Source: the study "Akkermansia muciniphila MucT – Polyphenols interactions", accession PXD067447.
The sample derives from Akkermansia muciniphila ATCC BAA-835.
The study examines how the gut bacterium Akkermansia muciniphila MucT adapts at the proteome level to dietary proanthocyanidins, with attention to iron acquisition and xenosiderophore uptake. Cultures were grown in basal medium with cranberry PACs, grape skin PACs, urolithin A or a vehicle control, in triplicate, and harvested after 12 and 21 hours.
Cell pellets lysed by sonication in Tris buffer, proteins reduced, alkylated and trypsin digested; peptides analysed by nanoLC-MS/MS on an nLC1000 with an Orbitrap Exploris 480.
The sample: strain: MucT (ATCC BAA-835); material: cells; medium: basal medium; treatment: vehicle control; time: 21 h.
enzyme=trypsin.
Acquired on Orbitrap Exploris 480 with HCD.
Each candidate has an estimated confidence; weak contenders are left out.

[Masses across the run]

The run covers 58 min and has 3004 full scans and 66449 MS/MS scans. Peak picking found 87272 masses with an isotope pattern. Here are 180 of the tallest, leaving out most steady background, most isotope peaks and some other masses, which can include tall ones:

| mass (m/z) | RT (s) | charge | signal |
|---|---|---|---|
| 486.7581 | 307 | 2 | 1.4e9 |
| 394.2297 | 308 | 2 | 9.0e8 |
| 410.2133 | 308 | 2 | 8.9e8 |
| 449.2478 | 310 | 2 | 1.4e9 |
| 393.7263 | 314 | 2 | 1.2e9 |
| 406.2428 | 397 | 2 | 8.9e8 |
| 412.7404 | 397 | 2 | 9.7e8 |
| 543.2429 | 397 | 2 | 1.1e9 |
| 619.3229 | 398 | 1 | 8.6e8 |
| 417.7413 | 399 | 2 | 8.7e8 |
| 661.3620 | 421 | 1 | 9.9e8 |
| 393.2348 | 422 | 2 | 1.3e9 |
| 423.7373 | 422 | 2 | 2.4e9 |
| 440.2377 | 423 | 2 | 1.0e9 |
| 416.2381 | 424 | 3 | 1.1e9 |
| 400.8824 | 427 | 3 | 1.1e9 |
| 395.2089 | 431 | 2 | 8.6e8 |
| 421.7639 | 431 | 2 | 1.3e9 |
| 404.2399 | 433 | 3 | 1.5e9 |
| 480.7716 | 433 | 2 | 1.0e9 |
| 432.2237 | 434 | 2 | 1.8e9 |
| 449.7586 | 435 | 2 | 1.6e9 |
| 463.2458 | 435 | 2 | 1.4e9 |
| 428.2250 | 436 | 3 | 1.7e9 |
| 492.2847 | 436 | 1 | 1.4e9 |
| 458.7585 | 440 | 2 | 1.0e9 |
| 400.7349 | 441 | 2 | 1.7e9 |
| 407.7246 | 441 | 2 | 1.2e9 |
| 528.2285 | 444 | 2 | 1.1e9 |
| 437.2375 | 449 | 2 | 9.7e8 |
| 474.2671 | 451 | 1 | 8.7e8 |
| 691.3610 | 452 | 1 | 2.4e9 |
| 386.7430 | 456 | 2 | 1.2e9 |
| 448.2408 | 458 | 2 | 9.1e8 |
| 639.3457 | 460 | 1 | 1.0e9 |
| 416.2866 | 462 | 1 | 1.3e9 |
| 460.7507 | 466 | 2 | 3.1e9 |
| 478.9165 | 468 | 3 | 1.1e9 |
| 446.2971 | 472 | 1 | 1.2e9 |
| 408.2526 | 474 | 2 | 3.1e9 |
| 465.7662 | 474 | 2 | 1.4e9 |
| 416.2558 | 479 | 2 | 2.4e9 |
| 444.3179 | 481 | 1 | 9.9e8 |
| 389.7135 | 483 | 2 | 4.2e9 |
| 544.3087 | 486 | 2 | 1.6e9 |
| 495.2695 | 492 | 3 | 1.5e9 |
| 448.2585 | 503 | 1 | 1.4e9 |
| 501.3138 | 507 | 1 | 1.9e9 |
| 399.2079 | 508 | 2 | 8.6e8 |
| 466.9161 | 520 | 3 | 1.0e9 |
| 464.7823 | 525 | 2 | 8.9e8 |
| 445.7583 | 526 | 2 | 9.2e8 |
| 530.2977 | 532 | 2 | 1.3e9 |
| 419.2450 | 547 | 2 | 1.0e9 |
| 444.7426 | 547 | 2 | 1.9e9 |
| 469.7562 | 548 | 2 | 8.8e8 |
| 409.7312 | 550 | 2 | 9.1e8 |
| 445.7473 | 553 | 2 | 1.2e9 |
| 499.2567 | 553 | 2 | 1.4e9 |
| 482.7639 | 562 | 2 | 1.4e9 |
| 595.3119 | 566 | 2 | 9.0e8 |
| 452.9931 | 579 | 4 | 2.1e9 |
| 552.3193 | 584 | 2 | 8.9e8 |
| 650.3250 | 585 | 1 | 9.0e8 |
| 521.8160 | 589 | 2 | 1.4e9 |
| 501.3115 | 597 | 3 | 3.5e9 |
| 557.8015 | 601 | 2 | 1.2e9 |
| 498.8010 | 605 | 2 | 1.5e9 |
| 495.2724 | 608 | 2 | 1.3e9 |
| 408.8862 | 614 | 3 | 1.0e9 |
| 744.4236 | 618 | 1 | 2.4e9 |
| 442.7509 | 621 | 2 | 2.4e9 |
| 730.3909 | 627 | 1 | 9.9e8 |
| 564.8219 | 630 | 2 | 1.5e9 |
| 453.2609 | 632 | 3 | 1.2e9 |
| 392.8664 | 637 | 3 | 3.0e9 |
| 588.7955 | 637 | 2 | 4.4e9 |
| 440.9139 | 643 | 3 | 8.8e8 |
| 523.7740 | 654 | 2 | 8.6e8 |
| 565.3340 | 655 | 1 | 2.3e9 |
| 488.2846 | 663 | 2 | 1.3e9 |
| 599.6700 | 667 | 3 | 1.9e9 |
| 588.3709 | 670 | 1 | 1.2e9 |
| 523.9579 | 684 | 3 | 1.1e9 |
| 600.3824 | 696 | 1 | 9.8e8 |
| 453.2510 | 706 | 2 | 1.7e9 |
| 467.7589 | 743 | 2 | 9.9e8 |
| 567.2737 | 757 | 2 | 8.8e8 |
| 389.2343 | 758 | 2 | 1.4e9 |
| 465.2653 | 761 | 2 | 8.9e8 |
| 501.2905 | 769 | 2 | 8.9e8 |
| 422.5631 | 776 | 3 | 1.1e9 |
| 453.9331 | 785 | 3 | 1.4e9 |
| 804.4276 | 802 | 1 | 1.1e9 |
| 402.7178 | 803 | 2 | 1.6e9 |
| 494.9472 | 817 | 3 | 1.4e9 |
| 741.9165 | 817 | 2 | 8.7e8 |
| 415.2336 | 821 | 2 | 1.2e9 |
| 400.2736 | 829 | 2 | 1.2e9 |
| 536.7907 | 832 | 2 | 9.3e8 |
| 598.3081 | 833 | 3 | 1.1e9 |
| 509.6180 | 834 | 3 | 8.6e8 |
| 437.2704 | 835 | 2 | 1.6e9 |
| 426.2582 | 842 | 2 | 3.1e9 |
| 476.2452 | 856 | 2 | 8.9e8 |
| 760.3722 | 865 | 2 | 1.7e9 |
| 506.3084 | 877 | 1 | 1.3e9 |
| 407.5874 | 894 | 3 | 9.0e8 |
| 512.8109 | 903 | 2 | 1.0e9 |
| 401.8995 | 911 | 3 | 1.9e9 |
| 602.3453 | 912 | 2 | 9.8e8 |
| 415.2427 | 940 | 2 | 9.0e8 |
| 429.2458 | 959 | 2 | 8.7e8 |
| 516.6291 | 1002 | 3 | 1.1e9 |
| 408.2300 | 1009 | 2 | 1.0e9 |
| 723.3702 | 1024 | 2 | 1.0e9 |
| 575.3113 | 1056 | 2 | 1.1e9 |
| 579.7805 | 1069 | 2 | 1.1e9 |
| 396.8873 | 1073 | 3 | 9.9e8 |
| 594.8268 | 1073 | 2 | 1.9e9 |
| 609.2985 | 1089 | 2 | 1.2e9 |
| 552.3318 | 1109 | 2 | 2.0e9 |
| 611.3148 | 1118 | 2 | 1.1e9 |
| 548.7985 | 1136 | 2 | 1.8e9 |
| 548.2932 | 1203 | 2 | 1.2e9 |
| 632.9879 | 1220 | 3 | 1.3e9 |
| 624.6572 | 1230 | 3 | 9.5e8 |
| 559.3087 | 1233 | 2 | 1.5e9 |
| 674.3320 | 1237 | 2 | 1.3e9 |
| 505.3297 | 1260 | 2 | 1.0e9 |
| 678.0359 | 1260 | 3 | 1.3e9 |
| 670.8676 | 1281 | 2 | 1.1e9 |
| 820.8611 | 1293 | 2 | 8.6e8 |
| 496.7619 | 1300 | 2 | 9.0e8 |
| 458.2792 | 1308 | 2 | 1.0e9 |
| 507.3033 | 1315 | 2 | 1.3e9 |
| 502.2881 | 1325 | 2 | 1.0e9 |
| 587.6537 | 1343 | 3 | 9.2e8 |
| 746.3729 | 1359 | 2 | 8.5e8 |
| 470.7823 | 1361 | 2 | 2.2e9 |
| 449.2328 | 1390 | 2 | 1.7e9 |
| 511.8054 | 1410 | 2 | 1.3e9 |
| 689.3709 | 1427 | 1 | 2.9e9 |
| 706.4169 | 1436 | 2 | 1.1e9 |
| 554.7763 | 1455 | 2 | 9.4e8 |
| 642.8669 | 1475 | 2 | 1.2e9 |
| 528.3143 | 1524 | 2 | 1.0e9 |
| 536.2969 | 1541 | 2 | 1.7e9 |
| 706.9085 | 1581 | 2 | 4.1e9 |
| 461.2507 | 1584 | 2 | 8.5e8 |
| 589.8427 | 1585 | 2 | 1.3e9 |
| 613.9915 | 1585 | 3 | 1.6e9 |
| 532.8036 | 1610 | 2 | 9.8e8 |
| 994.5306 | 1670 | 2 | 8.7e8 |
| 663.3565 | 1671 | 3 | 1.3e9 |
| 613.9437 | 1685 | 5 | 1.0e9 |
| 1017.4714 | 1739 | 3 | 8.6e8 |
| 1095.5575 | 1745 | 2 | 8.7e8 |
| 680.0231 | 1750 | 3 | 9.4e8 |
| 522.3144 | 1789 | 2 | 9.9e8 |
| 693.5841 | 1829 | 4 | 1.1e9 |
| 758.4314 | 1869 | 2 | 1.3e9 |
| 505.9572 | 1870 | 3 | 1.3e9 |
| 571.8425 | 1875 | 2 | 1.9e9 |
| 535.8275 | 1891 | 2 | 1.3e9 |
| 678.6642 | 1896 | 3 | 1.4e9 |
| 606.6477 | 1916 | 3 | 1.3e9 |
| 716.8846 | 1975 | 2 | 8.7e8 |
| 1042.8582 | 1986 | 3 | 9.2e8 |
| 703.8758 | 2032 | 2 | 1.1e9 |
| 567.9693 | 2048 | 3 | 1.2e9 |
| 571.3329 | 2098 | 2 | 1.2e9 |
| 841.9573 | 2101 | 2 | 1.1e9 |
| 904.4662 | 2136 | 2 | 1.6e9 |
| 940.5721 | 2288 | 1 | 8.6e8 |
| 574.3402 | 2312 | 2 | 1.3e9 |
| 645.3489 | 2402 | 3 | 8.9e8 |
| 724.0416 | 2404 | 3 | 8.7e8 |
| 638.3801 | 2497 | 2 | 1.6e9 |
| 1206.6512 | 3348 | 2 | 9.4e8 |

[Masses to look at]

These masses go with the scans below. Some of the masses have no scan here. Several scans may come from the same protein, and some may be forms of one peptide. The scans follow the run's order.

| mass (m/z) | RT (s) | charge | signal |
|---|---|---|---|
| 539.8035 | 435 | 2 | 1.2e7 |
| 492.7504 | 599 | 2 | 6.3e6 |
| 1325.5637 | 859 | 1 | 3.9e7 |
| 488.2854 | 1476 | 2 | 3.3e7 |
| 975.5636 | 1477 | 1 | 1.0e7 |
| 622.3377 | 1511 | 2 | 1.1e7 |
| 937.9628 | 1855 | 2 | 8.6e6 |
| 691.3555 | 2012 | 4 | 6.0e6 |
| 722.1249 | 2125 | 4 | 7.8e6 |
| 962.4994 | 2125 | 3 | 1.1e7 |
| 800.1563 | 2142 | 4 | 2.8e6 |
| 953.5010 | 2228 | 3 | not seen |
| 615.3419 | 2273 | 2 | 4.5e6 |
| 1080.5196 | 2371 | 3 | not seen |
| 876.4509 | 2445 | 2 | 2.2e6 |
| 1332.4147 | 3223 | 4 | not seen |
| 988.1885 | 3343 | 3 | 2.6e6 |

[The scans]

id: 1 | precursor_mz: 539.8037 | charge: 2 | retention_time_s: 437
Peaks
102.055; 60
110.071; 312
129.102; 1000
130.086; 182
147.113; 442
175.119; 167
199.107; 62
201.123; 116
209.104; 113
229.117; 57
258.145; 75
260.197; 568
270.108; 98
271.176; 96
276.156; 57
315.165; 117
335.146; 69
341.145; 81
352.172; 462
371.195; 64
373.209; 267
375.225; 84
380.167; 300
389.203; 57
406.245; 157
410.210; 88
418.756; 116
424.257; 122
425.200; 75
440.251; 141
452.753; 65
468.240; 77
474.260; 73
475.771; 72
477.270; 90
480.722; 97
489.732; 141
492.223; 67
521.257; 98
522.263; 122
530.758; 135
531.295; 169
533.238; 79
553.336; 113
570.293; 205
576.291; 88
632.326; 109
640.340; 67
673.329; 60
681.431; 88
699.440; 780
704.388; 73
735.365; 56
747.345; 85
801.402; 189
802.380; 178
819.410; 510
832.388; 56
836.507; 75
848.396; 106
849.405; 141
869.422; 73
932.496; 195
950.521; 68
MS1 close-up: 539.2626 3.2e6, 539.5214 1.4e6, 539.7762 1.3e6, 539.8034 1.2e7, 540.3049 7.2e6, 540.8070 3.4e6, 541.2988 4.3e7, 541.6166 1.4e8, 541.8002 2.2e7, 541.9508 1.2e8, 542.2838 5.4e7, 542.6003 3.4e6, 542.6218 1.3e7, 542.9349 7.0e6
Fragment assignments:
| m/z | ion |
|---|---|
| 147.11 | y1 |
| 260.20 | y2 |
| 375.23 | y3 |
| 699.44 | y6 |
| 836.51 | y7 |
| 418.76 | y7(2+) |
| 475.77 | y8(2+) |
| 380.17 | b4 |
| 576.29 | b6 |
| 704.39 | b7 |
| 819.41 | b8 |
| 410.21 | b8(2+) |
| 932.50 | b9 |
| 129.10 | y1-H2O |
| 130.09 | y1-NH3 |
| 681.43 | y6-H2O |
| 801.40 | b8-H2O |
| 802.38 | b8-NH3 |
| 352.17 | a4 |
| 531.30 | parent-NH3(2+) |
| 201.12 | int(DL-CO) |
| 229.12 | int(DL) |
| 440.25 | int(PVKD) |
| 553.34 | int(PVKDL) |
| 110.07 | imm H |
First choice: GANHPVKDLK (99%)
Source protein: Carbamoyl phosphate synthase small chain (carA, B2URJ0)

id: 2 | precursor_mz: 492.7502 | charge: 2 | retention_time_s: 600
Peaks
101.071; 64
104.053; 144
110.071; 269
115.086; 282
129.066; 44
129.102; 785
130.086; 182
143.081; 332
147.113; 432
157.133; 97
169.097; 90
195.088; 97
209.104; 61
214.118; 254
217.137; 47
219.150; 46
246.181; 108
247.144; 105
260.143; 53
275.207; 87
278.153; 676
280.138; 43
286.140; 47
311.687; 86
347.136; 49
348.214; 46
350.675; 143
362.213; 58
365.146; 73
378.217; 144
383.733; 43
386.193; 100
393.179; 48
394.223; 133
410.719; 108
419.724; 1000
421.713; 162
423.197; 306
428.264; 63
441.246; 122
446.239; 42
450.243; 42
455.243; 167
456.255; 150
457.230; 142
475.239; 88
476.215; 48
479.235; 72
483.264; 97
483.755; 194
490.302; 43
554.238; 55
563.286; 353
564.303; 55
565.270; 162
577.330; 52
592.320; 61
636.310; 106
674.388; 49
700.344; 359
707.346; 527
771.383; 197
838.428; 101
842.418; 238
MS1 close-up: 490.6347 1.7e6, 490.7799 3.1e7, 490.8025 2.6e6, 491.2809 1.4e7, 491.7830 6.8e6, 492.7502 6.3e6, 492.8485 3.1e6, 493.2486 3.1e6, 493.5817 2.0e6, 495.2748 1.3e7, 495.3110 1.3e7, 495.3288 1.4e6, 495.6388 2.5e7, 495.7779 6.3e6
Fragment assignments:
| m/z | ion |
|---|---|
| 147.11 | y1 |
| 278.15 | y2 |
| 393.18 | y3 |
| 563.29 | y5 |
| 700.34 | y6 |
| 350.68 | y6(2+) |
| 771.38 | y7 |
| 386.19 | y7(2+) |
| 842.42 | y8 |
| 421.71 | y8(2+) |
| 457.23 | y9(2+) |
| 143.08 | b2 |
| 214.12 | b3 |
| 479.24 | b6 |
| 592.32 | b7 |
| 707.35 | b8 |
| 129.10 | y1-H2O |
| 130.09 | y1-NH3 |
| 260.14 | y2-H2O |
| 115.09 | a2 |
| 195.09 | int(HG) |
| 209.10 | int(AH) |
| 280.14 | int(AAH) |
| 286.14 | int(GLD) |
| 423.20 | int(HGLD) |
| 104.05 | imm M |
| 110.07 | imm H |
First choice: AAAAHGLDMK (99%)
Source protein: D,D-heptose 1,7-bisphosphate phosphatase (Amuc_0413, B2UND9)

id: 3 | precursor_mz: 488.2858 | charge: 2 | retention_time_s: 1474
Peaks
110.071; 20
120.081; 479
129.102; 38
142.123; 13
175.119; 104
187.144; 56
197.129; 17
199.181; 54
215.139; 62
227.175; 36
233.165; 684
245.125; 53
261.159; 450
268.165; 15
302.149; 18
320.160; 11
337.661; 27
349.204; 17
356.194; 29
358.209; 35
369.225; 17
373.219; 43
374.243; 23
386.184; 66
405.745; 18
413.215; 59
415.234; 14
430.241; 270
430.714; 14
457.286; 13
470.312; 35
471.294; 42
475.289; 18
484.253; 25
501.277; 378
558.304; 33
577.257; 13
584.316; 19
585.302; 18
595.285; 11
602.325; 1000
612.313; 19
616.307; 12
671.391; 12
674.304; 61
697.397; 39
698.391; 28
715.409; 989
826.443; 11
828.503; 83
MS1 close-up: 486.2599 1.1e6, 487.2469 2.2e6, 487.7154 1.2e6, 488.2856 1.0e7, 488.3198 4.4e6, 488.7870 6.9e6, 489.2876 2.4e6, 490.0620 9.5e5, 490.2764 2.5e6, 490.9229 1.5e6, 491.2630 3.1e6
Fragment assignments:
| m/z | ion |
|---|---|
| 175.12 | y1 |
| 373.22 | y3 |
| 430.24 | y4 |
| 501.28 | y5 |
| 602.33 | y6 |
| 715.41 | y7 |
| 358.21 | y7(2+) |
| 261.16 | b2 |
| 374.24 | b3 |
| 475.29 | b4 |
| 356.19 | y3-NH3 |
| 413.22 | y4-NH3 |
| 484.25 | y5-NH3 |
| 584.32 | y6-H2O |
| 585.30 | y6-NH3 |
| 697.40 | y7-H2O |
| 349.20 | y7-H2O(2+) |
| 405.75 | y8-H2O(2+) |
| 233.17 | a2 |
| 187.14 | int(IT-CO) |
| 197.13 | int(IT-H2O) |
| 199.18 | int(LI-CO) |
| 215.14 | int(IT) |
| 227.18 | int(LI) |
| 120.08 | imm F |
First choice: FLITAGPTR (99%)
Source protein: Phosphopantothenate--cysteine ligase (Amuc_0471, B2UNT9)

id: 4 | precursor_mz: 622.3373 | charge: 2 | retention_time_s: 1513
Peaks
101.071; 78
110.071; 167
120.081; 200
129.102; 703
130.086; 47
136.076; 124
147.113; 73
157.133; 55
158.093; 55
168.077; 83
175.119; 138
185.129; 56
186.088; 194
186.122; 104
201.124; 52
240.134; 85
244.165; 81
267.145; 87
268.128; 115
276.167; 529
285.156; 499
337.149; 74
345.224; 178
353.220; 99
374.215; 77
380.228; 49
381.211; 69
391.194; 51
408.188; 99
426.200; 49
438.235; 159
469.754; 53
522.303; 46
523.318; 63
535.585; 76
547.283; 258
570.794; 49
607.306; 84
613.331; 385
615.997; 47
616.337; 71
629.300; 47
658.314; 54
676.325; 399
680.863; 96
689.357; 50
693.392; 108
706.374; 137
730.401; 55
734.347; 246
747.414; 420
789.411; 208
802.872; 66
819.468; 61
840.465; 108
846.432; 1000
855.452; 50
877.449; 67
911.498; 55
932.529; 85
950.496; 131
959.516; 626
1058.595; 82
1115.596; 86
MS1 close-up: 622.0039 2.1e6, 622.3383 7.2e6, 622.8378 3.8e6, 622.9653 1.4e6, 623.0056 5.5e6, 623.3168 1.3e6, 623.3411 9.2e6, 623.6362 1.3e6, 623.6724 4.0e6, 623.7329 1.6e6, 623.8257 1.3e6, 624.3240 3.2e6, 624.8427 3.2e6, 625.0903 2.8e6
Fragment assignments:
| m/z | ion |
|---|---|
| 175.12 | y1 |
| 276.17 | y2 |
| 391.19 | y3 |
| 547.28 | y5 |
| 676.33 | y6 |
| 789.41 | y7 |
| 846.43 | y8 |
| 959.52 | y9 |
| 1115.60 | y11 |
| 186.09 | b2 |
| 285.16 | b3 |
| 658.31 | y6-H2O |
| 168.08 | b2-H2O |
| 267.15 | b3-H2O |
| 268.13 | b3-NH3 |
| 380.23 | b4-H2O |
| 381.21 | b4-NH3 |
| 438.24 | b5-NH3 |
| 950.50 | b10-H2O |
| 101.07 | a1 |
| 158.09 | a2 |
| 613.33 | parent-H2O(2+) |
First choice: QGVIGIEGVDTR (99%)
Source protein: Carbamoyl phosphate synthase small chain (carA, B2URJ0)
Looks chimeric with: IAAKLDQDTAFAAEFKK, 3+, precursor 623.01. Ions: y1 147.11, b2 185.13, y6 693.39, y7 840.47, b8 855.45, y8 911.50

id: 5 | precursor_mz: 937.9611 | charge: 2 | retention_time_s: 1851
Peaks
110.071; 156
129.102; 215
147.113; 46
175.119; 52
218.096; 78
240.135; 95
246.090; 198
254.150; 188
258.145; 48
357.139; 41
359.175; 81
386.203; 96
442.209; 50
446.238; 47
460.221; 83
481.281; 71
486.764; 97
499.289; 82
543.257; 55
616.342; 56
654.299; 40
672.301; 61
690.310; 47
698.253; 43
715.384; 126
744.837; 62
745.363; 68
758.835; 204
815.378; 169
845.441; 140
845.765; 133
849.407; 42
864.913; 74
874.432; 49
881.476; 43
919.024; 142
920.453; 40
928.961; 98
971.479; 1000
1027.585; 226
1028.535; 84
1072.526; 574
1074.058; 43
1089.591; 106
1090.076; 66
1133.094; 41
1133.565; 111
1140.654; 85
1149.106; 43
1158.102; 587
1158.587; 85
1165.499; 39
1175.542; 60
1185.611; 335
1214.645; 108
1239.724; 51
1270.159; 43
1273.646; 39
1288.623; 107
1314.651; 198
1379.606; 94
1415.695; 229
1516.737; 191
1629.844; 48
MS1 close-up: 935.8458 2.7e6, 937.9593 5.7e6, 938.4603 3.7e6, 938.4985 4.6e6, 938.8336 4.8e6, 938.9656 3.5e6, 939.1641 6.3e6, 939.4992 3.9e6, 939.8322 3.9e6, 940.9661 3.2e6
Fragment assignments:
| m/z | ion |
|---|---|
| 175.12 | y1 |
| 446.24 | y4 |
| 616.34 | y6 |
| 874.43 | y8 |
| 971.48 | y9 |
| 1072.53 | y10 |
| 1185.61 | y11 |
| 1314.65 | y12 |
| 1415.70 | y13 |
| 1516.74 | y14 |
| 1629.84 | y15 |
| 246.09 | b2 |
| 359.18 | b3 |
| 460.22 | b4 |
| 690.31 | b6 |
| 442.21 | b4-H2O |
| 543.26 | b5-H2O |
| 672.30 | b6-H2O |
| 218.10 | a2 |
| 928.96 | parent-H2O(2+) |
First choice: AC(+71.04)LTTELTPEEAVEAAR (75%)
Source protein: Carbamoyl phosphate synthase small chain (carA, B2URJ0), if the peptide is right

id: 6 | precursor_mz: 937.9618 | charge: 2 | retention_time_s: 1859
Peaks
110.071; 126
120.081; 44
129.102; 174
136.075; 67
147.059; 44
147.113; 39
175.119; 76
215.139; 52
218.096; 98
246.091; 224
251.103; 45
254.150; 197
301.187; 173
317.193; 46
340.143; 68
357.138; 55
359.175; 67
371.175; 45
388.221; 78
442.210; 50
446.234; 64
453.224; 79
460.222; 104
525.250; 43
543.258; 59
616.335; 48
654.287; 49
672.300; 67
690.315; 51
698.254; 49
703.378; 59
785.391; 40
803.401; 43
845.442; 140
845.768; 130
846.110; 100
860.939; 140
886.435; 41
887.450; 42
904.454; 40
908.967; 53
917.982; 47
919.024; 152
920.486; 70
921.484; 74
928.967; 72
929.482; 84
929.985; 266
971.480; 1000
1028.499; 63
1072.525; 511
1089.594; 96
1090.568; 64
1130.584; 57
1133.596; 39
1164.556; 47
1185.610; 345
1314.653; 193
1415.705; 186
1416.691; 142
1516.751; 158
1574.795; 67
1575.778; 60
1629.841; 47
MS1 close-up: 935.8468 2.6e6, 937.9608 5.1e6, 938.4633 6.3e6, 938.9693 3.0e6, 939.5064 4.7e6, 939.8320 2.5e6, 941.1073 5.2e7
Fragment assignments:
| m/z | ion |
|---|---|
| 175.12 | y1 |
| 317.19 | y3 |
| 446.23 | y4 |
| 616.34 | y6 |
| 971.48 | y9 |
| 1072.53 | y10 |
| 1185.61 | y11 |
| 1314.65 | y12 |
| 1415.71 | y13 |
| 1516.75 | y14 |
| 1629.84 | y15 |
| 246.09 | b2 |
| 359.18 | b3 |
| 460.22 | b4 |
| 690.32 | b6 |
| 803.40 | b7 |
| 904.45 | b8 |
| 442.21 | b4-H2O |
| 543.26 | b5-H2O |
| 672.30 | b6-H2O |
| 785.39 | b7-H2O |
| 886.44 | b8-H2O |
| 218.10 | a2 |
| 928.97 | parent-H2O(2+) |
| 215.14 | int(LT) |
First choice: AC(+71.04)LTTELTPEEAVEAAR (75%)
Source protein: Carbamoyl phosphate synthase small chain (carA, B2URJ0), if the peptide is right

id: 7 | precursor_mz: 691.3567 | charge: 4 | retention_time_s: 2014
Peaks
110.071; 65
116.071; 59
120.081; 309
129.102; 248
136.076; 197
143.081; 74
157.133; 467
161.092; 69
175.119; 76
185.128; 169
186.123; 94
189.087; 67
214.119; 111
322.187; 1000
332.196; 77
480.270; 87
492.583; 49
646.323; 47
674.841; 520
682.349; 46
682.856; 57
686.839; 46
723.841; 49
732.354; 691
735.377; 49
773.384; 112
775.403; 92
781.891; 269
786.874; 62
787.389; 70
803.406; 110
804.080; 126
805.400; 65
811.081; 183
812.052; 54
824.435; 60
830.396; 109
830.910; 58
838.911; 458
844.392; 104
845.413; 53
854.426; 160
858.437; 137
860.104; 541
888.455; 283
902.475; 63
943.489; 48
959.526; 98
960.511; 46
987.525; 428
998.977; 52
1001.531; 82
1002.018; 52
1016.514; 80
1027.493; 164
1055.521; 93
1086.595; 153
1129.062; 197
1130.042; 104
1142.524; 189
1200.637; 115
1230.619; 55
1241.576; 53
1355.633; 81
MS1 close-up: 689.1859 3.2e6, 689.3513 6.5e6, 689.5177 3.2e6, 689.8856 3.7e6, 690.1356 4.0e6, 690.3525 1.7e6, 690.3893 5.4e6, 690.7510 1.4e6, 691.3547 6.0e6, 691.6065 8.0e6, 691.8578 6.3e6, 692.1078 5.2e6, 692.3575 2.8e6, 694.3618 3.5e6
Fragment assignments:
| m/z | ion |
|---|---|
| 175.12 | y1 |
| 322.19 | y2 |
| 674.84 | y11(2+) |
| 732.35 | y12(2+) |
| 781.89 | y13(2+) |
| 838.91 | y14(2+) |
| 773.38 | y20(3+) |
| 811.08 | y21(3+) |
| 860.10 | y22(3+) |
| 185.13 | b2 |
| 332.20 | b3 |
| 888.46 | b8 |
| 987.53 | b9 |
| 1086.60 | b10 |
| 1200.64 | b11 |
| 723.84 | y12-NH3(2+) |
| 830.40 | y14-NH3(2+) |
| 157.13 | a2 |
| 959.53 | a9 |
| 186.12 | int(VN-CO) |
| 214.12 | int(VN) |
| 110.07 | imm H |
| 120.08 | imm F |
| 136.08 | imm Y |
First choice: ALFLDRDGVVNVDGGYVHRIEDFR (99%)
Source protein: D,D-heptose 1,7-bisphosphate phosphatase (Amuc_0413, B2UND9)

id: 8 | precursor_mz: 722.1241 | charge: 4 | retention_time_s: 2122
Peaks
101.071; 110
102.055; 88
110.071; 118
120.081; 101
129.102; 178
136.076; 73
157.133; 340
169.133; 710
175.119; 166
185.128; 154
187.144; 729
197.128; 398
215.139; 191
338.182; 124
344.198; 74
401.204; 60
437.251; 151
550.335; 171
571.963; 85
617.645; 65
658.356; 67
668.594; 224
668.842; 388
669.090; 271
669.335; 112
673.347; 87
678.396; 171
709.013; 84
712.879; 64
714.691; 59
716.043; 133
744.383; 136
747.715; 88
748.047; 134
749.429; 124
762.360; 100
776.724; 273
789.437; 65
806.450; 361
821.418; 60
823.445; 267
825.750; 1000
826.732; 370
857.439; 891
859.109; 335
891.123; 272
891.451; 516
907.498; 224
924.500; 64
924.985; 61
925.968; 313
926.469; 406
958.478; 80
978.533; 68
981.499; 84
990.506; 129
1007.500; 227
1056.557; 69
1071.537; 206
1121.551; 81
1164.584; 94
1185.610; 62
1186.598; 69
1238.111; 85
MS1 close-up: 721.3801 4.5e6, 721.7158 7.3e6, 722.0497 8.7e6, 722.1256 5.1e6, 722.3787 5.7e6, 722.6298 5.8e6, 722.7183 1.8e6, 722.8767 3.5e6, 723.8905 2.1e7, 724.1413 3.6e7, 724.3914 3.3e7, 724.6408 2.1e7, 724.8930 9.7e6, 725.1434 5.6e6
Fragment assignments:
| m/z | ion |
|---|---|
| 175.12 | y1 |
| 823.45 | y6 |
| 673.35 | y11(2+) |
| 744.38 | y13(2+) |
| 857.44 | y15(2+) |
| 571.96 | y15(3+) |
| 925.97 | y16(2+) |
| 617.65 | y16(3+) |
| 1007.50 | y17(2+) |
| 1071.54 | y18(2+) |
| 714.69 | y18(3+) |
| 747.72 | y19(3+) |
| 1164.58 | y20(2+) |
| 776.72 | y20(3+) |
| 1238.11 | y21(2+) |
| 825.75 | y21(3+) |
| 891.12 | y23(3+) |
| 668.59 | y23(4+) |
| 215.14 | b2 |
| 197.13 | b2-H2O |
| 187.14 | a2 |
| 344.20 | int(PVF) |
| 658.36 | int(PVFSVQ) |
| 101.07 | imm Q |
| 102.06 | imm E |
| 110.07 | imm H |
| 120.08 | imm F |
| 136.08 | imm Y |
| 668.84 | y23(4+) isotope |
| 669.09 | y23(4+) 2nd isotope |
| 669.34 | y23(4+) 3rd isotope |
| 748.05 | y19(3+) isotope |
| 891.45 | y23(3+) isotope |
| 926.47 | y16(2+) isotope |
First choice: TLPVFSVQYHPEAAPGPRDPQYLFR (99%)
Source protein: Carbamoyl phosphate synthase small chain (carA, B2URJ0)
Looks chimeric with: AIDTLKLEGDEATGAQIVYR, 3+, precursor 721.72. Ions: b2 185.13, y2 338.18, b4 401.20, y3 437.25, y4 550.34, y5 678.40, y6 749.43, y7 806.45, y8 907.50, y9 978.53, b10 1056.56

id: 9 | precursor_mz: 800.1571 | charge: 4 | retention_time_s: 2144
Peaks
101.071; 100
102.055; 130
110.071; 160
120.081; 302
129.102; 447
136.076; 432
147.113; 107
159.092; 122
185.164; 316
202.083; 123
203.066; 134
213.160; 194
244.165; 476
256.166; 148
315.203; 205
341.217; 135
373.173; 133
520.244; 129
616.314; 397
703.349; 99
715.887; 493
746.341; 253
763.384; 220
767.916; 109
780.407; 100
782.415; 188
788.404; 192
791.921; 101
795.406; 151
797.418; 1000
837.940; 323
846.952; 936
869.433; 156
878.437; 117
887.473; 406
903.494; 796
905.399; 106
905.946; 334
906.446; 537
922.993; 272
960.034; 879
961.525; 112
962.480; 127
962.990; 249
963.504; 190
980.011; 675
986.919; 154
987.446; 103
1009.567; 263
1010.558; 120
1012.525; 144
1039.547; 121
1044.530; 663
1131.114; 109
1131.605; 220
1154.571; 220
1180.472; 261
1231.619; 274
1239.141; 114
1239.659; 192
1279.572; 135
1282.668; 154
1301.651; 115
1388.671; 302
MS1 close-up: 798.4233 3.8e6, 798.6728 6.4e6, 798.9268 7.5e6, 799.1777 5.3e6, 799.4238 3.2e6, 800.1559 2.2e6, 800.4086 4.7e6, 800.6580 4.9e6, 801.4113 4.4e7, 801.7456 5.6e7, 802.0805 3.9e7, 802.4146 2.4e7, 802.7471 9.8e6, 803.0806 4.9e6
Fragment assignments:
| m/z | ion |
|---|---|
| 147.11 | y1 |
| 244.17 | y2 |
| 315.20 | y3 |
| 715.89 | y12(2+) |
| 797.42 | y13(2+) |
| 846.95 | y14(2+) |
| 903.49 | y15(2+) |
| 960.03 | y16(2+) |
| 1009.57 | y17(2+) |
| 1131.11 | y19(2+) |
| 1239.14 | y21(2+) |
| 1282.67 | y22(2+) |
| 203.07 | b2 |
| 373.17 | b4 |
| 520.24 | b5 |
| 1180.47 | b11 |
| 129.10 | y1-H2O |
| 837.94 | y14-H2O(2+) |
| 185.16 | int(VL-CO) |
| 202.08 | int(NS) |
| 213.16 | int(VL) |
| 102.06 | imm E |
| 120.08 | imm F |
| 136.08 | imm Y |
First choice: SDIGFNSSENEVLLVYPDRTEFLEKAPK (99%)
Source protein: Phosphopantothenate--cysteine ligase (Amuc_0471, B2UNT9)

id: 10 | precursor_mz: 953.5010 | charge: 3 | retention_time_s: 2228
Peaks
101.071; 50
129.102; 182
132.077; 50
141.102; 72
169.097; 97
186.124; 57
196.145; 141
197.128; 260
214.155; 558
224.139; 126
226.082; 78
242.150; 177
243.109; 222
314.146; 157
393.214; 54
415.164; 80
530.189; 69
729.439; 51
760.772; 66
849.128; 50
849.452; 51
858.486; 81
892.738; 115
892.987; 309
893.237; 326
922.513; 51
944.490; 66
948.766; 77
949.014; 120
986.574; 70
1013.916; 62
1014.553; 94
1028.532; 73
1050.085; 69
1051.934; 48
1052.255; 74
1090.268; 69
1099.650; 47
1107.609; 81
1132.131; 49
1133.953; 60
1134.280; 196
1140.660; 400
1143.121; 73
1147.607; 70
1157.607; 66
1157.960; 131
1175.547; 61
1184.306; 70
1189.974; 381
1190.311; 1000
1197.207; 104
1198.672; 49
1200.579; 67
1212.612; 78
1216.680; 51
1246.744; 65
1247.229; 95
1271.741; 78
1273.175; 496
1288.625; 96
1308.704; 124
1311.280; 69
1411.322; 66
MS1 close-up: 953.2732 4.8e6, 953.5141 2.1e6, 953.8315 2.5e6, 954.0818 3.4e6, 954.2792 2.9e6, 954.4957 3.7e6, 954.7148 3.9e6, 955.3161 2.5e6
Fragment assignments:
| m/z | ion |
|---|---|
| 1216.68 | y10 |
| 922.51 | y17(2+) |
| 1014.55 | y19(2+) |
| 1050.09 | y20(2+) |
| 1107.61 | y21(2+) |
| 1143.12 | y22(2+) |
| 1273.18 | y24(2+) |
| 1308.70 | y25(2+) |
| 243.11 | b2 |
| 314.15 | b3 |
| 129.10 | y1-H2O |
| 1198.67 | y10-H2O |
| 226.08 | b2-NH3 |
| 1212.61 | b24-NH3(2+) |
| 101.07 | imm Q |
First choice: NQAPYADAAILSAAVADYRPVSVPDRK (90%)
Source protein: Phosphopantothenate--cysteine ligase (Amuc_0471, B2UNT9)

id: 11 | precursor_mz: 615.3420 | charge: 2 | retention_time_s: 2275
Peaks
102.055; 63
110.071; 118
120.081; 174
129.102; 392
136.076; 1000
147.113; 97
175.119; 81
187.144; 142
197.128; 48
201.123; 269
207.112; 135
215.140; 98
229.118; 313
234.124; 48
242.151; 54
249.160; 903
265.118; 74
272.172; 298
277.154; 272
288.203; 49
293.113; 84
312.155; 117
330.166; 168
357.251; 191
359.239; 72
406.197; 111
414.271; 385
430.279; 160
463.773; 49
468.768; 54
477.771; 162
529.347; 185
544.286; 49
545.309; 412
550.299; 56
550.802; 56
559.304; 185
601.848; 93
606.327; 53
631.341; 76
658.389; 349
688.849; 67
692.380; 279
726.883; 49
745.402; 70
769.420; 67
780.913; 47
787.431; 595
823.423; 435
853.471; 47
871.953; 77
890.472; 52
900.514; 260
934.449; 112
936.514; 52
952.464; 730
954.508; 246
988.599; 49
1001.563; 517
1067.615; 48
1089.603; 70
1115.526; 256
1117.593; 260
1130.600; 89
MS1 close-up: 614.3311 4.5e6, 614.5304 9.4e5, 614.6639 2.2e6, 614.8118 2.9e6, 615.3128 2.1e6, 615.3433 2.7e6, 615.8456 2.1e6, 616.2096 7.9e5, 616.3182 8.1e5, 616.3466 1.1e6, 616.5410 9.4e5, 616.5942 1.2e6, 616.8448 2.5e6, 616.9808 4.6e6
Fragment assignments:
| m/z | ion |
|---|---|
| 288.20 | y2 |
| 359.24 | y3 |
| 430.28 | y4 |
| 529.35 | y5 |
| 658.39 | y6 |
| 787.43 | y7 |
| 900.51 | y8 |
| 1001.56 | y9 |
| 1130.60 | y10 |
| 229.12 | b2 |
| 330.17 | b3 |
| 769.42 | y7-H2O |
| 312.16 | b3-H2O |
| 201.12 | a2 |
| 242.15 | int(VAA) |
| 102.06 | imm E |
First choice: VETLEEVAARL (99%)
Source protein: D,D-heptose 1,7-bisphosphate phosphatase (Amuc_0413, B2UND9)

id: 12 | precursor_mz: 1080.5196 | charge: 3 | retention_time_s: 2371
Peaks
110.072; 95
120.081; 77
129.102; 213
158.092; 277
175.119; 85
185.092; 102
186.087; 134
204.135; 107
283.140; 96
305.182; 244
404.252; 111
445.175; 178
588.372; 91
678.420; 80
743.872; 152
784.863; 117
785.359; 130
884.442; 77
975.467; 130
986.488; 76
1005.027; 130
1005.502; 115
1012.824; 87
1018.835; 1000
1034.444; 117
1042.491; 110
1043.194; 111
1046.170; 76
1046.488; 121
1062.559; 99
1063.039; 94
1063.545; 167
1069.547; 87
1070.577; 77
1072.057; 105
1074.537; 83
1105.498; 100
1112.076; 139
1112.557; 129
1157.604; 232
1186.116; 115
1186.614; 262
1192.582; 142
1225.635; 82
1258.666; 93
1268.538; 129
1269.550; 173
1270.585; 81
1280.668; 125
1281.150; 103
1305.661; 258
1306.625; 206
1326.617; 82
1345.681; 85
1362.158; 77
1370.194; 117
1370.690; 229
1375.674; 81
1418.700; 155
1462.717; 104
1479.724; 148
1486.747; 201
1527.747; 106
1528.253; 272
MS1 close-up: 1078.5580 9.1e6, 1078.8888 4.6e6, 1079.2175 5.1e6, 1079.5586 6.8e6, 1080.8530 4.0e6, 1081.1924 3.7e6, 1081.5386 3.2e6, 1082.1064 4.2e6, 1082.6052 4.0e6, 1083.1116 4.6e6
Fragment assignments:
| m/z | ion |
|---|---|
| 204.14 | y2 |
| 305.18 | y3 |
| 404.25 | y4 |
| 588.37 | y6 |
| 1157.60 | y11 |
| 1258.67 | y12 |
| 1486.75 | y14 |
| 743.87 | y14(2+) |
| 884.44 | y17(2+) |
| 1005.03 | y19(2+) |
| 1112.08 | y21(2+) |
| 1225.64 | y23(2+) |
| 1305.66 | y25(2+) |
| 1370.19 | y26(2+) |
| 1527.75 | y29(2+) |
| 1018.84 | y29(3+) |
| 186.09 | b2 |
| 283.14 | b3 |
| 1326.62 | b25(2+) |
| 129.10 | y1-H2O |
| 158.09 | a2 |
| 445.18 | int(PSME) |
| 110.07 | imm H |
| 1370.69 | y26(2+) isotope |
| 1528.25 | y29(2+) isotope |
First choice: NAPSMEGCNIVDKIGSHPMTPEEVDALVTGK (99%)
Source protein: Carbamoyl phosphate synthase small chain (carA, B2URJ0)

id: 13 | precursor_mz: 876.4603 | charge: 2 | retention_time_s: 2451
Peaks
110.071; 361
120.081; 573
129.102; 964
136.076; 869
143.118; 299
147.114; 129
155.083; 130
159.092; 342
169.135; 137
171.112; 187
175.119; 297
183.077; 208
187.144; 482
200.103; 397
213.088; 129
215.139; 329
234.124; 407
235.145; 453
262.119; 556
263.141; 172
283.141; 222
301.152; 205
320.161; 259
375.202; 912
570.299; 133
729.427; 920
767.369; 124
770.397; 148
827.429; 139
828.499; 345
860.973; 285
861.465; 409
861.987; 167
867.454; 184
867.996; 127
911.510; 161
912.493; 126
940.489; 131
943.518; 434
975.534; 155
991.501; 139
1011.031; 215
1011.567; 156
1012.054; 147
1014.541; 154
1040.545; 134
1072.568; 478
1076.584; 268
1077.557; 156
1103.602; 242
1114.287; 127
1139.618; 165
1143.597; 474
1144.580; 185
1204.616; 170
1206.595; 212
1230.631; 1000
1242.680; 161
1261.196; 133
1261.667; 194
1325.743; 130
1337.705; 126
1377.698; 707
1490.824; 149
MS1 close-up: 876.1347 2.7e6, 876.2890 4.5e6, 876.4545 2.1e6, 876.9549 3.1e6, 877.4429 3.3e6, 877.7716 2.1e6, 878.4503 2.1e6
Fragment assignments:
| m/z | ion |
|---|---|
| 175.12 | y1 |
| 729.43 | y7 |
| 828.50 | y8 |
| 943.52 | y9 |
| 1072.57 | y10 |
| 1143.60 | y11 |
| 1230.63 | y12 |
| 1377.70 | y13 |
| 262.12 | b2 |
| 375.20 | b3 |
| 234.12 | a2 |
| 867.45 | parent-H2O(2+) |
| 120.08 | imm F |
First choice: NFLFSAEDVPTLATAR (90%)
Source protein: D,D-heptose 1,7-bisphosphate phosphatase (Amuc_0413, B2UND9)

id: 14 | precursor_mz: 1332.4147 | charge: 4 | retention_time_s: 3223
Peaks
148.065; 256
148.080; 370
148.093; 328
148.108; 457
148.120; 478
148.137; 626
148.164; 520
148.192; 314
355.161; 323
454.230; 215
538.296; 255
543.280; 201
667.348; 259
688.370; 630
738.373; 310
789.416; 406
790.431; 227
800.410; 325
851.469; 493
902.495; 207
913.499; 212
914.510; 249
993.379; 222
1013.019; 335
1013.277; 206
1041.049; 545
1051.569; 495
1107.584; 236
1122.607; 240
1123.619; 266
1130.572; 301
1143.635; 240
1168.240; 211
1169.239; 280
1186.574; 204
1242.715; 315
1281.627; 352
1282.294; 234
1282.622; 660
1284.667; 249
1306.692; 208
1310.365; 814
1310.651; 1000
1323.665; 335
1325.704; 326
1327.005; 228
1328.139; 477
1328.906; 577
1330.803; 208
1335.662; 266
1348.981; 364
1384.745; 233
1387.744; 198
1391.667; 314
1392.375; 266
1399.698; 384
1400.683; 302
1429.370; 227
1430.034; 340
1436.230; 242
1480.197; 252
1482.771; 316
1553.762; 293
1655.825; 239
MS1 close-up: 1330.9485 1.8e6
Fragment assignments: none
First choice: unidentified

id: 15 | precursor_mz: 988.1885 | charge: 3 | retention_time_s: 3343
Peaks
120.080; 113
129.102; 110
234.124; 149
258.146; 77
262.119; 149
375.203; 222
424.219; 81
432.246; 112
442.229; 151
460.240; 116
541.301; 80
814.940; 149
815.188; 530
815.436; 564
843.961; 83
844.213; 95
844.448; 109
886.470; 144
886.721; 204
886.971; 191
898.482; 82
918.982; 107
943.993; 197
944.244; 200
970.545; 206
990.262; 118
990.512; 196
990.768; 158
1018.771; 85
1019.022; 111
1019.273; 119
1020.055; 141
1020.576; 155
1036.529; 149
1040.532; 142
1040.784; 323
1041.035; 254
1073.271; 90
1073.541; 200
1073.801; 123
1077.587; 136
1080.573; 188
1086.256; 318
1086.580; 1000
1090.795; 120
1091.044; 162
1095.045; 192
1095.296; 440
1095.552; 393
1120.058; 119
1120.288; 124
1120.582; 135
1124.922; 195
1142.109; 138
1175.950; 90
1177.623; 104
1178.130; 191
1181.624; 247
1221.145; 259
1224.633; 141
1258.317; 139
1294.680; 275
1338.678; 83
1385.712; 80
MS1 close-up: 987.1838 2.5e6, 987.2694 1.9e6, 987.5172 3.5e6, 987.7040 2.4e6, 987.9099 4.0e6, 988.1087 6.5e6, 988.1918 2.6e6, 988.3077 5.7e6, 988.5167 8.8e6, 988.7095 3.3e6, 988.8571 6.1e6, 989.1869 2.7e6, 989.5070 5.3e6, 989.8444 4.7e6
Fragment assignments:
| m/z | ion |
|---|---|
| 814.94 | y15(2+) |
| 970.55 | y18(2+) |
| 1077.59 | y20(2+) |
| 1142.11 | y21(2+) |
| 1177.62 | y22(2+) |
| 1221.15 | y23(2+) |
| 1294.68 | y24(2+) |
| 262.12 | b2 |
| 375.20 | b3 |
| 234.12 | a2 |
| 120.08 | imm F |
| 1178.13 | y22(2+) isotope |
First choice: NFLFSAEDVPTLATARVETLEEVAARL (90%)
Source protein: D,D-heptose 1,7-bisphosphate phosphatase (Amuc_0413, B2UND9)

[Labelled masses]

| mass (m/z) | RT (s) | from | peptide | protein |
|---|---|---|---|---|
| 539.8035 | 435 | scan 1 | GANHPVKDLK | carA |
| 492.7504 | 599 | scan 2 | AAAAHGLDMK | D,D-heptose 1,7-bisphosphate phosphatase (B2UND9) |
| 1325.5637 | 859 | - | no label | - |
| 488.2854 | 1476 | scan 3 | FLITAGPTR | Phosphopantothenate--cysteine ligase (B2UNT9) |
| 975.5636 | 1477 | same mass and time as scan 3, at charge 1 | FLITAGPTR | Phosphopantothenate--cysteine ligase (B2UNT9) |
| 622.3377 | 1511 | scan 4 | QGVIGIEGVDTR | carA |
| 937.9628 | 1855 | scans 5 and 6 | AC(+71.04)LTTELTPEEAVEAAR (uncertain) | carA, if the peptide is right |
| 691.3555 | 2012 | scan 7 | ALFLDRDGVVNVDGGYVHRIEDFR | D,D-heptose 1,7-bisphosphate phosphatase (B2UND9) |
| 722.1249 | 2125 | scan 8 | TLPVFSVQYHPEAAPGPRDPQYLFR | carA |
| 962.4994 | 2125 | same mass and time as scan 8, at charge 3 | TLPVFSVQYHPEAAPGPRDPQYLFR | carA |
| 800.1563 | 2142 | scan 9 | SDIGFNSSENEVLLVYPDRTEFLEKAPK | Phosphopantothenate--cysteine ligase (B2UNT9) |
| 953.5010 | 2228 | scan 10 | NQAPYADAAILSAAVADYRPVSVPDRK | Phosphopantothenate--cysteine ligase (B2UNT9) |
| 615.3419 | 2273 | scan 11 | VETLEEVAARL | D,D-heptose 1,7-bisphosphate phosphatase (B2UND9) |
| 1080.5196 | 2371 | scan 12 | NAPSMEGCNIVDKIGSHPMTPEEVDALVTGK | carA |
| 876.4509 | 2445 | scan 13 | NFLFSAEDVPTLATAR | D,D-heptose 1,7-bisphosphate phosphatase (B2UND9) |
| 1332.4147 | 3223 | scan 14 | no label | - |
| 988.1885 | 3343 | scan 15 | NFLFSAEDVPTLATARVETLEEVAARL | D,D-heptose 1,7-bisphosphate phosphatase (B2UND9) |

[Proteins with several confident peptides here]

- Scans 1, 4, 8 and 12: 4 peptides of Carbamoyl phosphate synthase small chain (carA, B2URJ0). These scans cover residues 103-114, 145-175, 281-290 and 333-357 of its 372 residues. Scans 5 and 6 may belong here too.
- Scans 2, 7, 11, 13 and 15: 5 peptides of D,D-heptose 1,7-bisphosphate phosphatase (Amuc_0413, B2UND9). These scans cover residues 5-28, 110-119 and 142-168 of its 168 residues.
- Scans 3, 9 and 10: 3 peptides of Phosphopantothenate--cysteine ligase (Amuc_0471, B2UNT9). These scans cover residues 6-14, 78-104 and 170-197 of its 227 residues.